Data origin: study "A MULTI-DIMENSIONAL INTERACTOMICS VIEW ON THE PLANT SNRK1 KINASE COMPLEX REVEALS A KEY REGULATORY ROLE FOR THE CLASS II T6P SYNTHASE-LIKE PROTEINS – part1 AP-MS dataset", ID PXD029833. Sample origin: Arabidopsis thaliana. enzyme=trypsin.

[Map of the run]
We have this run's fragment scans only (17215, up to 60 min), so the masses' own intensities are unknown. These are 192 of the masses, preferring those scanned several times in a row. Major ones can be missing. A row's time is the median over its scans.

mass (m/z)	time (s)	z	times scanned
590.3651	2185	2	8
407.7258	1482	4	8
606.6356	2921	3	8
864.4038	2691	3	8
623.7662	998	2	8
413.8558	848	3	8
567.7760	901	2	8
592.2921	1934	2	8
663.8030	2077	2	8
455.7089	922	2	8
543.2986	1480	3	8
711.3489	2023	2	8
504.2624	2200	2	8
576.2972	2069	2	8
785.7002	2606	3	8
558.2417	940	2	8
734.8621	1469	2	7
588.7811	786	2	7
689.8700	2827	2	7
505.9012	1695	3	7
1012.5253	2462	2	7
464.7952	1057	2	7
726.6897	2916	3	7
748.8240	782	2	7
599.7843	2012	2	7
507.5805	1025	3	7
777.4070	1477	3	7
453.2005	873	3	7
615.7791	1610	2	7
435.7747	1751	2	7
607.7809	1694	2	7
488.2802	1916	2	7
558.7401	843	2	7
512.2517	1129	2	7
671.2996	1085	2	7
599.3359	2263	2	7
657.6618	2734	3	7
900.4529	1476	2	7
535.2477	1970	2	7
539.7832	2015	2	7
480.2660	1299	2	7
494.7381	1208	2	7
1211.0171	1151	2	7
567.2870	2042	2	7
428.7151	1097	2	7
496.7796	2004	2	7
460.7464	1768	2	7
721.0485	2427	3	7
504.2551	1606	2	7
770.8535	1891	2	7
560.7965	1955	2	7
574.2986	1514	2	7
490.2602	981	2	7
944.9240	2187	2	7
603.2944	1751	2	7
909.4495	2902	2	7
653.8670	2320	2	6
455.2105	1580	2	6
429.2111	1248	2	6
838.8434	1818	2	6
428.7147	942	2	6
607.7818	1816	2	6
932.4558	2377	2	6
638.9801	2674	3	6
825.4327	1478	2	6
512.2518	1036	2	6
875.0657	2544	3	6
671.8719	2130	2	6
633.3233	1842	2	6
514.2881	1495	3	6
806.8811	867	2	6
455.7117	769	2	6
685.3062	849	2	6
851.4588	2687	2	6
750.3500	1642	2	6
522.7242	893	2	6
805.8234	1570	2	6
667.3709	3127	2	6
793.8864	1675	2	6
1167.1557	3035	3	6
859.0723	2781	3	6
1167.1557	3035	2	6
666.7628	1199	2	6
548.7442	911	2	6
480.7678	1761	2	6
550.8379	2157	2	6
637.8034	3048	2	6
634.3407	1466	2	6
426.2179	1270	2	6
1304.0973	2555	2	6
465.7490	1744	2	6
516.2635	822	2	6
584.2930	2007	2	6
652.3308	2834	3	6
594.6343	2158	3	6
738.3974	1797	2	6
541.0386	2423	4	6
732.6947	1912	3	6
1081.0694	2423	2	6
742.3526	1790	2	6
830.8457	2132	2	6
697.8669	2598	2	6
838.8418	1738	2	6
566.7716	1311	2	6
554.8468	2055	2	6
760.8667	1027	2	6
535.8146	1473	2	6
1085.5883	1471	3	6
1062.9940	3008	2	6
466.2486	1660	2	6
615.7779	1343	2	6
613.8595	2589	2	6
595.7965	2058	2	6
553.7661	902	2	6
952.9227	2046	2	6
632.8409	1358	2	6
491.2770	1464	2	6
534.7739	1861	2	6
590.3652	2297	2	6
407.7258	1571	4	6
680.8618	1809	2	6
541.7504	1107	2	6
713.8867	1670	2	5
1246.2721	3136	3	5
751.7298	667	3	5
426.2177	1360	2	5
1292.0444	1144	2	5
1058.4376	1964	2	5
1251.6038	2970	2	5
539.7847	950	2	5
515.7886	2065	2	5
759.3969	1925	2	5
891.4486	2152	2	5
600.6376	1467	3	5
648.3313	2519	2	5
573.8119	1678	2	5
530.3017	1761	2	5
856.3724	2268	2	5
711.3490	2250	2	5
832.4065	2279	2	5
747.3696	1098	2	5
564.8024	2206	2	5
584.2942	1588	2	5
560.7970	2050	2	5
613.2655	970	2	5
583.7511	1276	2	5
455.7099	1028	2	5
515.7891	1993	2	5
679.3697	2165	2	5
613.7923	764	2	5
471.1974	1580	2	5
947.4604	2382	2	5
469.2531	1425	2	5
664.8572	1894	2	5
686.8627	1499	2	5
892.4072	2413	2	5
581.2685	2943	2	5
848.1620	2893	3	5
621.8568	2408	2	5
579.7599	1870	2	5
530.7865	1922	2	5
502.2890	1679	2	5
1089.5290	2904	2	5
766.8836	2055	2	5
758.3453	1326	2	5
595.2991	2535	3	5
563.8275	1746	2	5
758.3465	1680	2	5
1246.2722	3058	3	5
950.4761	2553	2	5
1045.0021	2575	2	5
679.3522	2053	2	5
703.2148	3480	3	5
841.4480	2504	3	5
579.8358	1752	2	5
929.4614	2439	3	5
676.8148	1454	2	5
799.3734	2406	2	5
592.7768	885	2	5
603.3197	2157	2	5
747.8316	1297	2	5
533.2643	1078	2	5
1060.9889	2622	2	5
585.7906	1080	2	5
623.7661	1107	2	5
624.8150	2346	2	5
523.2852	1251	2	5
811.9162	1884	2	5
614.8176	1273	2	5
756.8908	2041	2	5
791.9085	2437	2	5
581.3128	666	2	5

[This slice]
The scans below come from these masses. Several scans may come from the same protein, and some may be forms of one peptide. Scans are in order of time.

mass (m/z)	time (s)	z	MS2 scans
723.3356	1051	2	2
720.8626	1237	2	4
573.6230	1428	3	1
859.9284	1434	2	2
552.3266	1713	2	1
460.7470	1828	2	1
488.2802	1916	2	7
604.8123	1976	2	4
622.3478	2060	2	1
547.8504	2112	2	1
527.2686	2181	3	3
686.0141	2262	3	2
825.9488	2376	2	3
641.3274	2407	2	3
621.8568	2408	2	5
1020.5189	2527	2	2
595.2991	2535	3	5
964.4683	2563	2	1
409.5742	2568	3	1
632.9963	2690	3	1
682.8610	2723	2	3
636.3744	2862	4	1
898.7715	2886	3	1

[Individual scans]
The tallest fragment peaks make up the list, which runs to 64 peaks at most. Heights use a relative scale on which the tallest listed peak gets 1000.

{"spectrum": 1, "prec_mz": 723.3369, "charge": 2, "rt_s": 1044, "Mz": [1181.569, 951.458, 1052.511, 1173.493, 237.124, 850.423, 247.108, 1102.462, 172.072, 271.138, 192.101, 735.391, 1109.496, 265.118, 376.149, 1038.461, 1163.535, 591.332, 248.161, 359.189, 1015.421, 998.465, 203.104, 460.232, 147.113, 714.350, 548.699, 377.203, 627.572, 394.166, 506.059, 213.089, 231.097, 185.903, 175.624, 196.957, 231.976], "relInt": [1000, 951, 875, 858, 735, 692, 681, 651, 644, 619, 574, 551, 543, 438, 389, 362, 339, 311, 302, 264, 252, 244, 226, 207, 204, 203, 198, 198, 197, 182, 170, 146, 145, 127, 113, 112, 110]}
Likeliest peptide: YTETTDGSTIETK (almost certain)
Peak assignments: 147.113 -> y1; 248.161 -> y2; 377.203 -> y3; 591.332 -> y5; 735.391 -> y7; 850.423 -> y8; 951.458 -> y9; 1052.511 -> y10; 1181.569 -> y11; 265.118 -> b2; 394.166 -> b3; 359.189 -> y3-H2O; 1163.535 -> y11-H2O; 247.108 -> b2-H2O; 376.149 -> b3-H2O; 237.124 -> a2; 203.104 -> internal TT; 213.089 -> internal TE-H2O; 231.097 -> internal TE

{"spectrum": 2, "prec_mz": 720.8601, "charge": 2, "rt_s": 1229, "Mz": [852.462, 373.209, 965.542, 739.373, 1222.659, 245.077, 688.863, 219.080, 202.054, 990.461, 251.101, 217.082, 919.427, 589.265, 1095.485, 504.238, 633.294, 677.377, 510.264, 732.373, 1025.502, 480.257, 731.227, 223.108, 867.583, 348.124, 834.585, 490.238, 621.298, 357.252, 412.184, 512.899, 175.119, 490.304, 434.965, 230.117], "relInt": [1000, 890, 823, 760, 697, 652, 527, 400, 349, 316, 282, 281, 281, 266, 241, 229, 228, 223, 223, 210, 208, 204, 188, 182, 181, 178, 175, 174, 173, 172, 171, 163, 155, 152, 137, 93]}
Likeliest peptide: AM[+15.9949]EQLLTQHPEK (almost certain)
Peak assignments: 373.209 -> y3; 510.264 -> y4; 739.373 -> y6; 852.462 -> y7; 965.542 -> y8; 1222.659 -> y10; 219.080 -> b2; 348.124 -> b3; 589.265 -> b5; 621.298 -> y5-NH3; 412.184 -> b4-CH4SO; 688.863 -> precursor-CH4SO++; 480.257 -> internal LTQH

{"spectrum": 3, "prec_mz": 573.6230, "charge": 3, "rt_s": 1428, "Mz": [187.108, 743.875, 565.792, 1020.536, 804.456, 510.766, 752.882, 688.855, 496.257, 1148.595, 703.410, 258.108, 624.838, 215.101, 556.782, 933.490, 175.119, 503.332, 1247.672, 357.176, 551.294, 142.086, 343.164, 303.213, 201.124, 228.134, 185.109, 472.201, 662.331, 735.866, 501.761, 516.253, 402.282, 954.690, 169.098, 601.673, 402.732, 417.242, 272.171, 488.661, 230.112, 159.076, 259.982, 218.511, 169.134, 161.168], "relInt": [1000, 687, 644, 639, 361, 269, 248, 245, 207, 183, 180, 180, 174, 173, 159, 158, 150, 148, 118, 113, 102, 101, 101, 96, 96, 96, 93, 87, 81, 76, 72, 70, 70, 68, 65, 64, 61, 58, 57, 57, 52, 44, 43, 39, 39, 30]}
Likeliest peptide: DVQEVQSETEATVKR (almost certain)
Peak assignments: 175.119 -> y1; 303.213 -> y2; 402.282 -> y3; 503.332 -> y4; 703.410 -> y6; 804.456 -> y7; 402.732 -> y7++; 933.490 -> y8; 1020.536 -> y9; 510.766 -> y9++; 1148.595 -> y10; 1247.672 -> y11; 688.855 -> y12++; 752.882 -> y13++; 215.101 -> b2; 343.164 -> b3; 472.201 -> b4; 501.761 -> y9-H2O++; 565.792 -> y10-H2O++; 743.875 -> y13-H2O++; 187.108 -> a2; 201.124 -> internal TV; 228.134 -> internal VQ; 230.112 -> internal QE-CO; 258.108 -> internal QE; 357.176 -> internal VQE

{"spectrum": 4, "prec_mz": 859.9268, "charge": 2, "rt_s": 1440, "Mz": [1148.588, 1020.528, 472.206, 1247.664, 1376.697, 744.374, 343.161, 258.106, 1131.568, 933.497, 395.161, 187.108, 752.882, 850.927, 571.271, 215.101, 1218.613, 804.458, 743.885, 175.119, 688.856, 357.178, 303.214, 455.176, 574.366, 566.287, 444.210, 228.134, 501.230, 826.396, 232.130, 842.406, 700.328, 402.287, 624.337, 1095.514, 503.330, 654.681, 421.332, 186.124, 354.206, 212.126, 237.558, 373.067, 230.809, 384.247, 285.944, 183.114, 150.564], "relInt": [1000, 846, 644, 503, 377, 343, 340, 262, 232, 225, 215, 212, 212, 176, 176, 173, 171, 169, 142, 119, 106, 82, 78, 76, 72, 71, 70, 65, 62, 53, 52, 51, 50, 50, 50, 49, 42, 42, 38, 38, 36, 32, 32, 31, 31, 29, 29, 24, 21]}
The same neutral mass as scan 3, at another charge and at about the same time. The peaks in common include that scan's y4, y7, y8, y9, y10, y11, y12++ and y13++.
Likeliest peptide: DVQEVQSETEATVKR (almost certain)
Peak assignments: 175.119 -> y1; 303.214 -> y2; 402.287 -> y3; 503.330 -> y4; 574.366 -> y5; 804.458 -> y7; 933.497 -> y8; 1020.528 -> y9; 1148.588 -> y10; 1247.664 -> y11; 624.337 -> y11++; 1376.697 -> y12; 688.856 -> y12++; 752.882 -> y13++; 215.101 -> b2; 343.161 -> b3; 472.206 -> b4; 571.271 -> b5; 1131.568 -> y10-NH3; 566.287 -> y10-NH3++; 743.885 -> y13-H2O++; 744.374 -> y13-NH3++; 455.176 -> b4-NH3; 187.108 -> a2; 444.210 -> a4; 850.927 -> precursor-H2O++; 228.134 -> internal VQ; 357.178 -> internal VQE

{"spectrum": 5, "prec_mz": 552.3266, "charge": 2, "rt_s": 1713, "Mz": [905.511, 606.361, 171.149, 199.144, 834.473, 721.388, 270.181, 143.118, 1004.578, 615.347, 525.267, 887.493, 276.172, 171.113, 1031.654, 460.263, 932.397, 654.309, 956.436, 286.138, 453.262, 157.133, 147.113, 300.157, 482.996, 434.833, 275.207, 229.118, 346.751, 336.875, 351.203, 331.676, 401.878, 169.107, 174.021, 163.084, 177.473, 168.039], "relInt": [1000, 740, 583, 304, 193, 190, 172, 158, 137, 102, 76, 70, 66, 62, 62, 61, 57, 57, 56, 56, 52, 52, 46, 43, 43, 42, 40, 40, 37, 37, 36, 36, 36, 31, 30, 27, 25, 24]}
Likeliest peptide: VVALDPSFKK (almost certain)
Peak assignments: 147.113 -> y1; 275.207 -> y2; 606.361 -> y5; 721.388 -> y6; 834.473 -> y7; 905.511 -> y8; 453.262 -> y8++; 1004.578 -> y9; 199.144 -> b2; 270.181 -> b3; 887.493 -> y8-H2O; 171.149 -> a2; 143.118 -> internal VA-CO; 171.113 -> internal VA; 229.118 -> internal LD; 276.172 -> internal FK; 300.157 -> internal ALD

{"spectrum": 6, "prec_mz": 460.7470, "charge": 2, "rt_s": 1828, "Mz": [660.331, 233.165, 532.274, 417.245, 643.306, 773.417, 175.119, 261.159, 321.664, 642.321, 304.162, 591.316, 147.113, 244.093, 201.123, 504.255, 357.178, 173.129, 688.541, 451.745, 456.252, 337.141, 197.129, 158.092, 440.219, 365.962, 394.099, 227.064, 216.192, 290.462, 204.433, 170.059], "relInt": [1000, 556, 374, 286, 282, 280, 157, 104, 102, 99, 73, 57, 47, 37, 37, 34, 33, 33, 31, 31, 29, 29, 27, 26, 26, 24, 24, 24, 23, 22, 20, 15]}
Likeliest peptide: FLQDLER (about even) or FIQDLER (about even)
The I/L forms fit the peaks equally well.
Peak assignments, assuming the first: 175.119 -> y1; 304.162 -> y2; 417.245 -> y3; 532.274 -> y4; 660.331 -> y5; 773.417 -> y6; 261.159 -> b2; 158.092 -> y1-NH3; 642.321 -> y5-H2O; 643.306 -> y5-NH3; 321.664 -> y5-H2O++; 233.165 -> a2; 451.745 -> precursor-H2O++; 244.093 -> internal QD; 357.178 -> internal LQD

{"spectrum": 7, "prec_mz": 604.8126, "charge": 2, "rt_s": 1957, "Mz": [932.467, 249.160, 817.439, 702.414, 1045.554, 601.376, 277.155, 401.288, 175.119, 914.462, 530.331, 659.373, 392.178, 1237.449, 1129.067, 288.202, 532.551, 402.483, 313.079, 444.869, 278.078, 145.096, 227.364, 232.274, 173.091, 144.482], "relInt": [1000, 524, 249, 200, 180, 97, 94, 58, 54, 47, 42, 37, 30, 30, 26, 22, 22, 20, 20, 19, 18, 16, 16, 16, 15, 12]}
Likeliest peptide: YLDDTAEIIR (almost certain)
Peak assignments: 175.119 -> y1; 288.202 -> y2; 401.288 -> y3; 530.331 -> y4; 601.376 -> y5; 702.414 -> y6; 817.439 -> y7; 932.467 -> y8; 1045.554 -> y9; 277.155 -> b2; 392.178 -> b3; 914.462 -> y8-H2O; 249.160 -> a2; 145.096 -> internal TA-CO; 173.091 -> internal TA

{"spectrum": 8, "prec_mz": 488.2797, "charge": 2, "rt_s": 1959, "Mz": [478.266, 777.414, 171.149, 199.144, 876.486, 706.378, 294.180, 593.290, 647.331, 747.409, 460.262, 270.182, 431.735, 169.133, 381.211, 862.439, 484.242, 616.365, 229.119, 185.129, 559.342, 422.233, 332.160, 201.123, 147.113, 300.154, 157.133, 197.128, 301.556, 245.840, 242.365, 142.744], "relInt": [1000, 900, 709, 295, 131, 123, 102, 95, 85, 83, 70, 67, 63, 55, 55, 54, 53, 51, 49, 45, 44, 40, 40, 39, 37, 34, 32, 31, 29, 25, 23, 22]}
Relative to scan 5, the neutral mass is about 128.09 Da lighter. Recurring here: scan 5's b2, b3 and y1. Shifted by that mass: scan 5's y5 to 478.266 (y4 here), y6 to 593.290 (y5 here), y7 to 706.378 (y6 here), y8 to 777.414 (y7 here), y9 to 876.486 (y8 here).
Likeliest peptide: VVALDPSFK (almost certain)
Peak assignments: 147.113 -> y1; 294.180 -> y2; 381.211 -> y3; 478.266 -> y4; 593.290 -> y5; 706.378 -> y6; 777.414 -> y7; 876.486 -> y8; 199.144 -> b2; 270.182 -> b3; 171.149 -> a2; 157.133 -> internal AL-CO; 185.129 -> internal AL; 201.123 -> internal LD-CO; 229.119 -> internal LD; 300.154 -> internal ALD; 332.160 -> internal PSF

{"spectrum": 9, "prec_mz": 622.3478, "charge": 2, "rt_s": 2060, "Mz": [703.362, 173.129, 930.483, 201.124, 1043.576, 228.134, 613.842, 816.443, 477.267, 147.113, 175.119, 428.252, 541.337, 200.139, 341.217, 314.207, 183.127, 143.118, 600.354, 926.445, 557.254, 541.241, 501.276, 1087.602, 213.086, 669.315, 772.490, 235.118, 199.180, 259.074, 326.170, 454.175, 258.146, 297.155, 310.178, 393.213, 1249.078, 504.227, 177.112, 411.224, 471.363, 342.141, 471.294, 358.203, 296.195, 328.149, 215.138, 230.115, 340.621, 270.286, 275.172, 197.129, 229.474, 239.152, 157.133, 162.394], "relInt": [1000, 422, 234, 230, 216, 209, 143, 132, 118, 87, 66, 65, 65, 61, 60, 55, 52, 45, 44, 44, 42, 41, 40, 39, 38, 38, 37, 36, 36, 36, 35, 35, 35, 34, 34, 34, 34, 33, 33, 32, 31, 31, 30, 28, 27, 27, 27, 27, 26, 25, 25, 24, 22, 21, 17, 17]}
Likeliest peptide: SILNLPETQTK (almost certain)
Peak assignments: 147.113 -> y1; 477.267 -> y4; 703.362 -> y6; 816.443 -> y7; 930.483 -> y8; 1043.576 -> y9; 201.124 -> b2; 314.207 -> b3; 428.252 -> b4; 541.337 -> b5; 358.203 -> y3-H2O; 296.195 -> b3-H2O; 411.224 -> b4-NH3; 173.129 -> a2; 613.842 -> precursor-NH3++; 200.139 -> internal LN-CO; 228.134 -> internal LN; 230.115 -> internal TQ; 328.149 -> internal PET; 341.217 -> internal ILN; 557.254 -> internal PETQT

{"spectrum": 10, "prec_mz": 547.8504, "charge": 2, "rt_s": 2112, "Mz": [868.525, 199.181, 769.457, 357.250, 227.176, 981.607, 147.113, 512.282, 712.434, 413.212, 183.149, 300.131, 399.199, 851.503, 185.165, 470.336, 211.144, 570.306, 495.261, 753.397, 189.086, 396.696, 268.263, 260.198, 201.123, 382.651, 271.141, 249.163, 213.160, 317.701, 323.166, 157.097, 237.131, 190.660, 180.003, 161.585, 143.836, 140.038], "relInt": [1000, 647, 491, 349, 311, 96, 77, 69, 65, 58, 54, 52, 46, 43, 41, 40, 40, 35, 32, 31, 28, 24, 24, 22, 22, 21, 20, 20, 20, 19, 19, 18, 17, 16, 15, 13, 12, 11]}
Likeliest peptide: IIVGNQLPIK (almost certain)
Peak assignments: 147.113 -> y1; 260.198 -> y2; 357.250 -> y3; 470.336 -> y4; 712.434 -> y6; 769.457 -> y7; 868.525 -> y8; 981.607 -> y9; 227.176 -> b2; 851.503 -> y8-NH3; 199.181 -> a2; 157.097 -> internal VG; 183.149 -> internal LP-CO; 185.165 -> internal IV-CO; 211.144 -> internal LP; 213.160 -> internal IV; 271.141 -> internal VGN; 300.131 -> internal GNQ; 399.199 -> internal VGNQ; 413.212 -> internal GNQL

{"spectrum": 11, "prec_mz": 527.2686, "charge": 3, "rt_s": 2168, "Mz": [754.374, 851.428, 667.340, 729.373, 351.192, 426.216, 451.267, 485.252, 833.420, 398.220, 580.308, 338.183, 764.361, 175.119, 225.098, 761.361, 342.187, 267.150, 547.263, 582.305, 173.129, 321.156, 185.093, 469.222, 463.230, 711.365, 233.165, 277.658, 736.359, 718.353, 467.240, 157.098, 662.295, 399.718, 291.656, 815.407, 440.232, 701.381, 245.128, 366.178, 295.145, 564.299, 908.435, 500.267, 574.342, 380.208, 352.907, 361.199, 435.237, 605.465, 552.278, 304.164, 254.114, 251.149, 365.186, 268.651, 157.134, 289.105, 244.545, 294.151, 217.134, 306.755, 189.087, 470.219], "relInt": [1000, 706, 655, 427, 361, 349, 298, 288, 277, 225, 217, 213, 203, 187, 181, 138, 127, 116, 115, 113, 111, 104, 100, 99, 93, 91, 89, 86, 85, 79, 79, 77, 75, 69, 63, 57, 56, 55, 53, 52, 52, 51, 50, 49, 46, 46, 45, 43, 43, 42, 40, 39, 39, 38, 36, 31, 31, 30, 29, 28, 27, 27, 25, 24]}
Likeliest peptide: FLHSPFPSSEIYR (almost certain)
Peak assignments: 175.119 -> y1; 338.183 -> y2; 451.267 -> y3; 580.308 -> y4; 667.340 -> y5; 754.374 -> y6; 851.428 -> y7; 426.216 -> y7++; 398.220 -> b3; 485.252 -> b4; 582.305 -> b5; 291.656 -> b5++; 729.373 -> b6; 365.186 -> b6++; 321.156 -> y2-NH3; 736.359 -> y6-H2O; 833.420 -> y7-H2O; 380.208 -> b3-H2O; 467.240 -> b4-H2O; 564.299 -> b5-H2O; 711.365 -> b6-H2O; 233.165 -> a2; 701.381 -> a6; 157.098 -> internal SP-CO; 185.093 -> internal SP; 217.134 -> internal PF-CO; 225.098 -> internal HS; 245.128 -> internal PF; 251.149 -> internal LH; 435.237 -> internal LHSP; 469.222 -> internal HSPF

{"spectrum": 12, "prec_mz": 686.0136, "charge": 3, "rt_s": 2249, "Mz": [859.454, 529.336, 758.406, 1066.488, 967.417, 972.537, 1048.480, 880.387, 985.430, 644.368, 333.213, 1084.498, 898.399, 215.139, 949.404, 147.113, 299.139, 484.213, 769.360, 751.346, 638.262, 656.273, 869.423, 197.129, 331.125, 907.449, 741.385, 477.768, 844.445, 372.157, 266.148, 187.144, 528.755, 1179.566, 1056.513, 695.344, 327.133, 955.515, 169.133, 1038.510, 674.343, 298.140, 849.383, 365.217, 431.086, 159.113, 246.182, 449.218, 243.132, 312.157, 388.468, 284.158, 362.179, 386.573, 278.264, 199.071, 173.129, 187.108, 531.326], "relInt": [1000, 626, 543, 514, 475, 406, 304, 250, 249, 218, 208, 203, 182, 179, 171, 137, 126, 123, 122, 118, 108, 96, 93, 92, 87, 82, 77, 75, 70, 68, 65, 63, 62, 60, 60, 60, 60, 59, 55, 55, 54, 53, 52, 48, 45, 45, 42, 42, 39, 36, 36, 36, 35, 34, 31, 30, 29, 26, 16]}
Likeliest peptide: ELM[+15.9949]EHLESVLTNDPVSVK (almost certain)
Peak assignments: 147.113 -> y1; 246.182 -> y2; 333.213 -> y3; 529.336 -> y5; 644.368 -> y6; 758.406 -> y7; 859.454 -> y8; 972.537 -> y9; 907.449 -> y16++; 243.132 -> b2; 656.273 -> b5; 769.360 -> b6; 898.399 -> b7; 985.430 -> b8; 1084.498 -> b9; 741.385 -> y7-NH3; 955.515 -> y9-NH3; 477.768 -> y9-H2O++; 372.157 -> b3-H2O; 638.262 -> b5-H2O; 751.346 -> b6-H2O; 880.387 -> b7-H2O; 967.417 -> b8-H2O; 484.213 -> b8-H2O++; 1066.488 -> b9-H2O; 1179.566 -> b10-H2O; 215.139 -> a2; 362.179 -> a3; 159.113 -> internal SV-CO; 169.133 -> internal PV-CO; 187.108 -> internal SV; 197.129 -> internal PV; 312.157 -> internal DPV; 327.133 -> internal NDP; 331.125 -> internal TND

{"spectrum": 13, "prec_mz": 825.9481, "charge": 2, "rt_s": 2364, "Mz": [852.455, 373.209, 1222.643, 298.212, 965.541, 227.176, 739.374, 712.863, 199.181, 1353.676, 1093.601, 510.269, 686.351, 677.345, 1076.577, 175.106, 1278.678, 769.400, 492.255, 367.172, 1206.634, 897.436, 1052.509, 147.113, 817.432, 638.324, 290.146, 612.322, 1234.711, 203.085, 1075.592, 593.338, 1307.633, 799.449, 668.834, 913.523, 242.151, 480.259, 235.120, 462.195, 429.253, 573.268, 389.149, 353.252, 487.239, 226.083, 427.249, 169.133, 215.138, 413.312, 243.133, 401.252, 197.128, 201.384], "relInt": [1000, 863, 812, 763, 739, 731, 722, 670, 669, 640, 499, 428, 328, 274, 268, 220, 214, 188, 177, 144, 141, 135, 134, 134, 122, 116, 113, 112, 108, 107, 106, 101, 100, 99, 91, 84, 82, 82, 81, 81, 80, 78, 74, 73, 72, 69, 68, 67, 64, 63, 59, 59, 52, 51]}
Compared with scan 2, this peptide measures about 210.18 Da heavier. Recurring here: scan 2's y3, y4, y6, y7, y8 and y10. Moved by the same mass: that scan's b2 to 429.253 (b4 here).
Likeliest peptide: LLAMEQLLTQHPEK (almost certain)
Peak assignments: 147.113 -> y1; 373.209 -> y3; 510.269 -> y4; 638.324 -> y5; 739.374 -> y6; 852.455 -> y7; 965.541 -> y8; 1093.601 -> y9; 1222.643 -> y10; 1353.676 -> y11; 677.345 -> y11++; 712.863 -> y12++; 769.400 -> y13++; 227.176 -> b2; 298.212 -> b3; 429.253 -> b4; 686.351 -> b6; 1278.678 -> b11; 492.255 -> y4-H2O; 1075.592 -> y9-H2O; 1076.577 -> y9-NH3; 668.834 -> y11-NH3++; 199.181 -> a2; 817.432 -> precursor-NH3++; 197.128 -> internal LT-H2O; 203.085 -> internal AM; 215.138 -> internal LT; 235.120 -> internal HP; 242.151 -> internal QL; 367.172 -> internal TQH; 389.149 -> internal MEQ; 480.259 -> internal LTQH

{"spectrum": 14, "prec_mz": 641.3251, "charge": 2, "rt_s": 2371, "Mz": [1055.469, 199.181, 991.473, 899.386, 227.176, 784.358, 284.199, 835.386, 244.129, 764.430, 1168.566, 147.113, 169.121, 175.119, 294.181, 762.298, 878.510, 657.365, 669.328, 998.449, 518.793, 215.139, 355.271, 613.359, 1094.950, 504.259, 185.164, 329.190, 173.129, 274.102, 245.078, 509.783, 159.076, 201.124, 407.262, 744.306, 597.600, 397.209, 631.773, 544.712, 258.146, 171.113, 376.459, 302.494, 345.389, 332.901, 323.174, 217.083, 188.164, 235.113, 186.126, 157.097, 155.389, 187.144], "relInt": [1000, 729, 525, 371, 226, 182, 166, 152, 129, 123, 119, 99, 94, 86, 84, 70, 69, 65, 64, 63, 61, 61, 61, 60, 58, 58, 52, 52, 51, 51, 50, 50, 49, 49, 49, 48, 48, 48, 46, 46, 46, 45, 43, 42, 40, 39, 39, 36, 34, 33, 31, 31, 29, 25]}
Likeliest peptide: LLGVDDM[+15.9949]DIFK (about even) or ILGVDDM[+15.9949]DIFK (about even)
The I/L forms fit the peaks equally well.
Peak assignments, assuming the first: 147.113 -> y1; 294.181 -> y2; 407.262 -> y3; 669.328 -> y5; 784.358 -> y6; 899.386 -> y7; 998.449 -> y8; 1055.469 -> y9; 1168.566 -> y10; 227.176 -> b2; 284.199 -> b3; 835.386 -> y7-CH4SO; 991.473 -> y9-CH4SO; 199.181 -> a2; 157.097 -> internal GV; 171.113 -> internal LG

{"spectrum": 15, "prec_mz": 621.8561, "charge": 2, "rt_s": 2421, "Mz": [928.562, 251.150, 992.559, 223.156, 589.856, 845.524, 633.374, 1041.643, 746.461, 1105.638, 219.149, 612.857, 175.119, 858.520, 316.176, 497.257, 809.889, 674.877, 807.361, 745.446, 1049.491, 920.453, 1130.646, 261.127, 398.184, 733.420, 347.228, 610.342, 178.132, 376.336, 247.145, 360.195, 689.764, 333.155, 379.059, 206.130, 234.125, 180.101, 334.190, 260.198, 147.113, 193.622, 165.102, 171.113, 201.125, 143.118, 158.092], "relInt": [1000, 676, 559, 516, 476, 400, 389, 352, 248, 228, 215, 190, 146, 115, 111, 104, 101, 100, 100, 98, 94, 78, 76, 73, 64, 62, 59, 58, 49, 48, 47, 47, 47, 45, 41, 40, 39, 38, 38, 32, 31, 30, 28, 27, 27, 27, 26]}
Likeliest peptide: HLM[+15.9949]VLPTFLR (almost certain)
Peak assignments: 175.119 -> y1; 633.374 -> y5; 746.461 -> y6; 845.524 -> y7; 992.559 -> y8; 1105.638 -> y9; 251.150 -> b2; 398.184 -> b3; 497.257 -> b4; 610.342 -> b5; 158.092 -> y1-NH3; 928.562 -> y8-CH4SO; 1041.643 -> y9-CH4SO; 334.190 -> b3-CH4SO; 223.156 -> a2; 589.856 -> precursor-CH4SO++; 612.857 -> precursor-H2O++; 261.127 -> internal LM[+15.9949]; 360.195 -> internal LM[+15.9949]V

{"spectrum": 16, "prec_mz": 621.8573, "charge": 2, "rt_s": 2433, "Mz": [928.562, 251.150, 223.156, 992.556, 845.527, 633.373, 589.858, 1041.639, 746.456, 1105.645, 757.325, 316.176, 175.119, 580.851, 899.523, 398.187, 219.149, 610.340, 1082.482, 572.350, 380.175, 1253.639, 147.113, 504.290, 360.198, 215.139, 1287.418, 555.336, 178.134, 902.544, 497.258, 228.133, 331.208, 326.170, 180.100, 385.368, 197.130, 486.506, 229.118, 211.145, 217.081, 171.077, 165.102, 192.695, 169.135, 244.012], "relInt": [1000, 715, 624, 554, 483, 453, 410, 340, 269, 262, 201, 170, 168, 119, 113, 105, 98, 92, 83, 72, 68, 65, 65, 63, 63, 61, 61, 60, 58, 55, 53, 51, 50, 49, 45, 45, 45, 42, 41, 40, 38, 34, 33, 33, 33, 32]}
Same precursor as scan 15 and at about the same time. Recurring here: that scan's b4, b5, y1, y5, y6, y7, y8 and y9.
Likeliest peptide: HLM[+15.9949]VLPTFLR (almost certain)
Peak assignments: 175.119 -> y1; 633.373 -> y5; 746.456 -> y6; 845.527 -> y7; 992.556 -> y8; 1105.645 -> y9; 251.150 -> b2; 398.187 -> b3; 497.258 -> b4; 610.340 -> b5; 928.562 -> y8-CH4SO; 380.175 -> b3-H2O; 223.156 -> a2; 589.858 -> precursor-CH4SO++; 211.145 -> internal LP; 360.198 -> internal LM[+15.9949]V

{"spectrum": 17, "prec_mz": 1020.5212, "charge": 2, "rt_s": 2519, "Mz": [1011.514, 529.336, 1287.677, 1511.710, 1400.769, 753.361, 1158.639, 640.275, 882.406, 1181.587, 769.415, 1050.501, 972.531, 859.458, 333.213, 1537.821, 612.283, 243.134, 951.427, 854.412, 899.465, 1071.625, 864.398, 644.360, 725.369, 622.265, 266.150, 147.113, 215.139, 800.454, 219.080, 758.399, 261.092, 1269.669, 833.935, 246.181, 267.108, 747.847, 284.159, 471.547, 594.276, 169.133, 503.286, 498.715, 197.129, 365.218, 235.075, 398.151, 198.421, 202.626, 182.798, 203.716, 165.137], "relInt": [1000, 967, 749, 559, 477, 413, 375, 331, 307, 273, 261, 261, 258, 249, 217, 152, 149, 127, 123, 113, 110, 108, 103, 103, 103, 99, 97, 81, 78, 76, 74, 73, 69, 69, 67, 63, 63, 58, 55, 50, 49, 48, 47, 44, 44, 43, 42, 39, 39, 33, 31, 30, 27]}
Against scan 12, the neutral mass is about 15.99 Da lighter. The peaks in common include that scan's y1, y2, y3, y5, y6, y7, y8 and y9. Shifted by that mass, divided by the ion's charge: scan 12's b5 to 640.275, b6 to 753.361, b7 to 882.406, y16++ to 899.465.
Likeliest peptide: ELMEHLESVLTNDPVSVK (almost certain)
Peak assignments: 147.113 -> y1; 246.181 -> y2; 333.213 -> y3; 529.336 -> y5; 644.360 -> y6; 758.399 -> y7; 859.458 -> y8; 972.531 -> y9; 1158.639 -> y11; 1287.677 -> y12; 1400.769 -> y13; 1537.821 -> y14; 769.415 -> y14++; 833.935 -> y15++; 899.465 -> y16++; 243.134 -> b2; 640.275 -> b5; 753.361 -> b6; 882.406 -> b7; 1181.587 -> b10; 1511.710 -> b13; 854.412 -> b15++; 1269.669 -> y12-H2O; 622.265 -> b5-H2O; 864.398 -> b7-H2O; 951.427 -> b8-H2O; 1050.501 -> b9-H2O; 747.847 -> b13-NH3++; 215.139 -> a2; 612.283 -> a5; 725.369 -> a6; 1011.514 -> precursor-H2O++; 169.133 -> internal PV-CO; 197.129 -> internal PV; 261.092 -> internal ME; 266.150 -> internal PVS-H2O; 267.108 -> internal EH; 284.159 -> internal PVS; 398.151 -> internal MEH

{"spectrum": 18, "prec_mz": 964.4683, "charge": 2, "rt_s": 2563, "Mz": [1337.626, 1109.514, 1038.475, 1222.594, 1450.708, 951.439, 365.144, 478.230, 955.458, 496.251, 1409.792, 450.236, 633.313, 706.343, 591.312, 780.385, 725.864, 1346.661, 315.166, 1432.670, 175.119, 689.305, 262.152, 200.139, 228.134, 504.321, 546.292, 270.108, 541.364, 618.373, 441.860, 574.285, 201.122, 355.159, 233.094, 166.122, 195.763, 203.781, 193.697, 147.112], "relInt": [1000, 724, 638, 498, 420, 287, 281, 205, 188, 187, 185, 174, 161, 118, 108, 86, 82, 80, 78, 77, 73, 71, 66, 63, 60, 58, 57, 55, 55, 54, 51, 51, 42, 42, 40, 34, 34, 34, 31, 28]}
Likeliest peptide: YSNLLDLASGNFHSFSR (almost certain)
Peak assignments: 175.119 -> y1; 262.152 -> y2; 496.251 -> y4; 633.313 -> y5; 780.385 -> y6; 951.439 -> y8; 1038.475 -> y9; 1109.514 -> y10; 1222.594 -> y11; 1337.626 -> y12; 1450.708 -> y13; 725.864 -> y13++; 365.144 -> b3; 478.230 -> b4; 591.312 -> b5; 706.343 -> b6; 1432.670 -> b13; 233.094 -> b2-H2O; 574.285 -> b5-NH3; 689.305 -> b6-NH3; 450.236 -> a4; 955.458 -> precursor-H2O++; 200.139 -> internal NL-CO; 228.134 -> internal NL; 315.166 -> internal SNL

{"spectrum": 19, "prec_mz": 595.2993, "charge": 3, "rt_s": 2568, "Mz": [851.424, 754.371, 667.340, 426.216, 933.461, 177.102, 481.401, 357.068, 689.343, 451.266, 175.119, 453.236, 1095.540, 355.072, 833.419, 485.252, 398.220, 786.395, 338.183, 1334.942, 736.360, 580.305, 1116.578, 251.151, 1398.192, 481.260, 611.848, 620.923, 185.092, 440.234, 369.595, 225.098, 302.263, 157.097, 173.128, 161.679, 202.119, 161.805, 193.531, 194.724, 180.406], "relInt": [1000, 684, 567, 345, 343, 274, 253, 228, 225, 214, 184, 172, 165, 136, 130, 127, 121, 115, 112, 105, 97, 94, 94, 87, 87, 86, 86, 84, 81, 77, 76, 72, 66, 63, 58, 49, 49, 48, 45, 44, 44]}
Relative to scan 11, this peptide measures about 204.09 Da heavier. Recurring here: that scan's y1, y2, y3, y4, y5, y6, y7 and y7++. Moved by the same mass: that scan's b4 to 689.343 (b6 here), b5 to 786.395 (b7 here), b6 to 933.461 (b8 here).
Likeliest peptide: GFFLHSPFPSSEIYR (almost certain)
Peak assignments: 175.119 -> y1; 338.183 -> y2; 451.266 -> y3; 580.305 -> y4; 667.340 -> y5; 754.371 -> y6; 851.424 -> y7; 426.216 -> y7++; 1095.540 -> y9; 689.343 -> b6; 786.395 -> b7; 933.461 -> b8; 736.360 -> y6-H2O; 833.419 -> y7-H2O; 177.102 -> a2; 157.097 -> internal SP-CO; 185.092 -> internal SP; 225.098 -> internal HS; 251.151 -> internal LH; 398.220 -> internal FLH; 485.252 -> internal FLHS

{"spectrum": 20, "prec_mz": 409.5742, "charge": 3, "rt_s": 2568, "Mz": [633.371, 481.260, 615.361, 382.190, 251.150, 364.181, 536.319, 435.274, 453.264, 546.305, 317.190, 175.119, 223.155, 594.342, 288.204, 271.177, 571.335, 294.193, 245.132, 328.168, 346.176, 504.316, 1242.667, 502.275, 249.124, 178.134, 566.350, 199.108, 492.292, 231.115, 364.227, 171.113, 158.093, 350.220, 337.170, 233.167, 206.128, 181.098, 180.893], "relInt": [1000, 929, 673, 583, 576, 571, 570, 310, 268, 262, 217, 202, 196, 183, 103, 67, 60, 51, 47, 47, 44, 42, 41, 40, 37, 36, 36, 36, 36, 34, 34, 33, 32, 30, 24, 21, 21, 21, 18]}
Relative to scan 15, the neutral mass is about 16.00 Da lighter. The peaks in common include scan 15's b2, y1 and y5. Shifted by that mass: scan 15's b3 to 382.190, b4 to 481.260, b5 to 594.342.
Likeliest peptide: HLMVLPTFLR (almost certain)
Peak assignments: 175.119 -> y1; 288.204 -> y2; 435.274 -> y3; 536.319 -> y4; 633.371 -> y5; 317.190 -> y5++; 251.150 -> b2; 382.190 -> b3; 481.260 -> b4; 594.342 -> b5; 158.093 -> y1-NH3; 271.177 -> y2-NH3; 615.361 -> y5-H2O; 364.181 -> b3-H2O; 223.155 -> a2; 453.264 -> a4; 566.350 -> a5; 171.113 -> internal PT-CO; 181.098 -> internal PT-H2O; 199.108 -> internal PT; 231.115 -> internal MV; 245.132 -> internal LM; 249.124 -> internal TF; 328.168 -> internal PTF-H2O; 346.176 -> internal PTF

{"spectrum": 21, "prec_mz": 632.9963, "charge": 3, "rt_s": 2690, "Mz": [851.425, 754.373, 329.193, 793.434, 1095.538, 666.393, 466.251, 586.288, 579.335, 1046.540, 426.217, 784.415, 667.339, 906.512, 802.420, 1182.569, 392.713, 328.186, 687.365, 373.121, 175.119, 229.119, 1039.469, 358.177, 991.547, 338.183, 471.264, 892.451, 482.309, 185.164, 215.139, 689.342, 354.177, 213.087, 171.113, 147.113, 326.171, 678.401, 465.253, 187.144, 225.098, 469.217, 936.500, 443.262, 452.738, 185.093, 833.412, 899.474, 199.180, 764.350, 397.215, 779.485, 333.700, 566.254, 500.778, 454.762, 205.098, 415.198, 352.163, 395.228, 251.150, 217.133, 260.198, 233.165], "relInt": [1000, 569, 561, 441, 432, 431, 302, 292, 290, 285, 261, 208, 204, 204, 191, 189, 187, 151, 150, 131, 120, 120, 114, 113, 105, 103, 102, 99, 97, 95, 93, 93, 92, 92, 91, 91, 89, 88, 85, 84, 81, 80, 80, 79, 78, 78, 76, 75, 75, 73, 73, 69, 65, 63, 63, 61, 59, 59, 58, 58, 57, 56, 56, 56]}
Compared with scan 19, this peptide measures about 113.09 Da heavier. Shared peaks include that scan's y1, y2, y5, y6, y7, y7++ and y9. Shifted by that mass: that scan's b6 to 802.420 (b7 here), b7 to 899.474 (b8 here), b8 to 1046.540 (b9 here).
Likeliest peptide: LGFFLHSPFPSSEIYR (almost certain)
Peak assignments: 175.119 -> y1; 338.183 -> y2; 667.339 -> y5; 754.373 -> y6; 851.425 -> y7; 426.217 -> y7++; 1095.538 -> y9; 1182.569 -> y10; 892.451 -> y15++; 171.113 -> b2; 465.253 -> b4; 802.420 -> b7; 899.474 -> b8; 1046.540 -> b9; 833.412 -> y7-H2O; 784.415 -> b7-H2O; 392.713 -> b7-H2O++; 185.093 -> internal SP; 205.098 -> internal GF; 225.098 -> internal HS; 251.150 -> internal LH; 352.163 -> internal GFF; 469.217 -> internal HSPF

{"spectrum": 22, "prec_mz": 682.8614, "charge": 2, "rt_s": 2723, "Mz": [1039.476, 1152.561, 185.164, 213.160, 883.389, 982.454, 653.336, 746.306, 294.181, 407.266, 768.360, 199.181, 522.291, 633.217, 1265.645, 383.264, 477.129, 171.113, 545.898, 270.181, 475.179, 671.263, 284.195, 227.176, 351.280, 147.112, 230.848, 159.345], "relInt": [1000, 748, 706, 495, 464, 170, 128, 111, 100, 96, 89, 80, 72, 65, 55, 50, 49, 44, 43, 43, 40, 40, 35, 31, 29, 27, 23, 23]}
Likeliest peptide: VLLGVDDMDIFK (about even) or VILGVDDMDIFK (about even)
The I/L forms fit the peaks equally well.
Peak assignments, assuming the first: 147.112 -> y1; 294.181 -> y2; 407.266 -> y3; 522.291 -> y4; 653.336 -> y5; 768.360 -> y6; 883.389 -> y7; 982.454 -> y8; 1039.476 -> y9; 1152.561 -> y10; 1265.645 -> y11; 213.160 -> b2; 383.264 -> b4; 185.164 -> a2; 171.113 -> internal LG; 199.181 -> internal LL-CO; 227.176 -> internal LL; 270.181 -> internal LGV; 284.195 -> internal LLG; 477.129 -> internal DDMD

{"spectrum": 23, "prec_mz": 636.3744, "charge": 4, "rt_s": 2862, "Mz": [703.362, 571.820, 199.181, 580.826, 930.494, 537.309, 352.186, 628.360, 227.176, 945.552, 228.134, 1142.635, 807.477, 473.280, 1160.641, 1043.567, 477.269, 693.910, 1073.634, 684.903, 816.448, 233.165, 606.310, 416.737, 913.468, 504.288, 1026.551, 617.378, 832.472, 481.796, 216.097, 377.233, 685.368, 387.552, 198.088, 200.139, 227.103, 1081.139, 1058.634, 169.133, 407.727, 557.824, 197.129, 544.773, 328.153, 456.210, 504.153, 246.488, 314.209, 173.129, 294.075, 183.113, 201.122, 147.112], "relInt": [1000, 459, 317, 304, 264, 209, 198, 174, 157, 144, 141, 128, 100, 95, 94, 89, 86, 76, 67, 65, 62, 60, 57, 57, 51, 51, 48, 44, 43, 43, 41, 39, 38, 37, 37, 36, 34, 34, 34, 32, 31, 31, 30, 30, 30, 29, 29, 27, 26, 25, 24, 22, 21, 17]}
Relative to scan 9, this peptide measures about 1298.79 Da heavier. Recurring here: that scan's y1, y4, y6, y7, y8 and y9.
Likeliest peptide: ILPVGIHISQLQSILNLPETQTK (highly likely)
Peak assignments: 147.112 -> y1; 477.269 -> y4; 606.310 -> y5; 703.362 -> y6; 352.186 -> y6++; 816.448 -> y7; 930.494 -> y8; 1043.567 -> y9; 227.176 -> b2; 1058.634 -> b10; 693.910 -> b13++; 913.468 -> y8-NH3; 1026.551 -> y9-NH3; 684.903 -> b13-H2O++; 199.181 -> a2; 169.133 -> internal PV-CO; 173.129 -> internal IS-CO; 183.113 -> internal IS-H2O; 197.129 -> internal PV; 198.088 -> internal SQ-H2O; 200.139 -> internal LN-CO; 201.122 -> internal IS; 216.097 -> internal SQ; 227.103 -> internal PE; 228.134 -> internal LN; 314.209 -> internal SIL; 328.153 -> internal PET; 456.210 -> internal PETQ; 617.378 -> internal PVGIHI

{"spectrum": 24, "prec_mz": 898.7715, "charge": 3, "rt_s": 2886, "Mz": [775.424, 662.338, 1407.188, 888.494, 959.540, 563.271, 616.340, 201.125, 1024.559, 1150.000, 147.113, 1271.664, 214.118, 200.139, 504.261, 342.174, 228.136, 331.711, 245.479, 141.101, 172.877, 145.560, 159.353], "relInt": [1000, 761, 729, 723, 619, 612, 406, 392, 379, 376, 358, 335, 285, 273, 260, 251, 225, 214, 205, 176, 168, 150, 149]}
Likeliest peptide: VNPWNIDAVTEAM[+15.9949]DYALIVSEAEK (highly likely)
Peak assignments: 147.113 -> y1; 563.271 -> y5; 662.338 -> y6; 775.424 -> y7; 888.494 -> y8; 959.540 -> y9; 214.118 -> b2; 200.139 -> internal NI-CO; 201.125 -> internal VT; 228.136 -> internal NI

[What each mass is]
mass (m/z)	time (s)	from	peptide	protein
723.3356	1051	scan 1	YTETTDGSTIETK	TPS5
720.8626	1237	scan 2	AM[+15.9949]EQLLTQHPEK	TPS5
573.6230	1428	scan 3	DVQEVQSETEATVKR	TPS5
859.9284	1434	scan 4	DVQEVQSETEATVKR	TPS5
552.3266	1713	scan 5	VVALDPSFKK	TPS5
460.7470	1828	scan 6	FLQDLER (I or L uncertain)	TPS5 (or a close relative)
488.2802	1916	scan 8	VVALDPSFK	TPS5
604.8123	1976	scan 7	YLDDTAEIIR	TPS5
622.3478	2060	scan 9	SILNLPETQTK	TPS5
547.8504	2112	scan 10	IIVGNQLPIK	TPS5
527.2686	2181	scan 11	FLHSPFPSSEIYR	TPS5 (or a close relative)
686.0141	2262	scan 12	ELM[+15.9949]EHLESVLTNDPVSVK	TPS5
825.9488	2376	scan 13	LLAMEQLLTQHPEK	TPS5
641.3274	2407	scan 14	LLGVDDM[+15.9949]DIFK (I or L uncertain)	TPS5 (or a close relative)
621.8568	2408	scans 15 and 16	HLM[+15.9949]VLPTFLR	TPS5 (or a close relative)
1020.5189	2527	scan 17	ELMEHLESVLTNDPVSVK	TPS5
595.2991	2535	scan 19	GFFLHSPFPSSEIYR	TPS5 (or a close relative)
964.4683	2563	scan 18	YSNLLDLASGNFHSFSR	TPS5
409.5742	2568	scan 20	HLMVLPTFLR	TPS5 (or a close relative)
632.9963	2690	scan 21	LGFFLHSPFPSSEIYR	TPS5 (or a close relative)
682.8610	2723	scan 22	VLLGVDDMDIFK (I or L uncertain)	TPS5
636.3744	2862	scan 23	ILPVGIHISQLQSILNLPETQTK	TPS5
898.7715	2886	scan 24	VNPWNIDAVTEAM[+15.9949]DYALIVSEAEK	TPS5

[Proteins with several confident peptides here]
- Scans 1, 2, 3, 4, 5, 6, 7, 8, 9, 10, 11, 12, 13, 14, 15, 16, 17, 18, 19, 20, 21, 22, 23 and 24: 20 peptides of Alpha,alpha-trehalose-phosphate synthase [UDP-forming] 5 (TPS5, O23617). These scans cover residues 6-22, 63-72, 208-217, 225-240, 301-323, 336-347, 353-366, 385-399, 494-517, 540-546, 567-576, 692-704, 726-743 and 825-834 of its 862 residues. 6 of the peptides could also come from a close relative.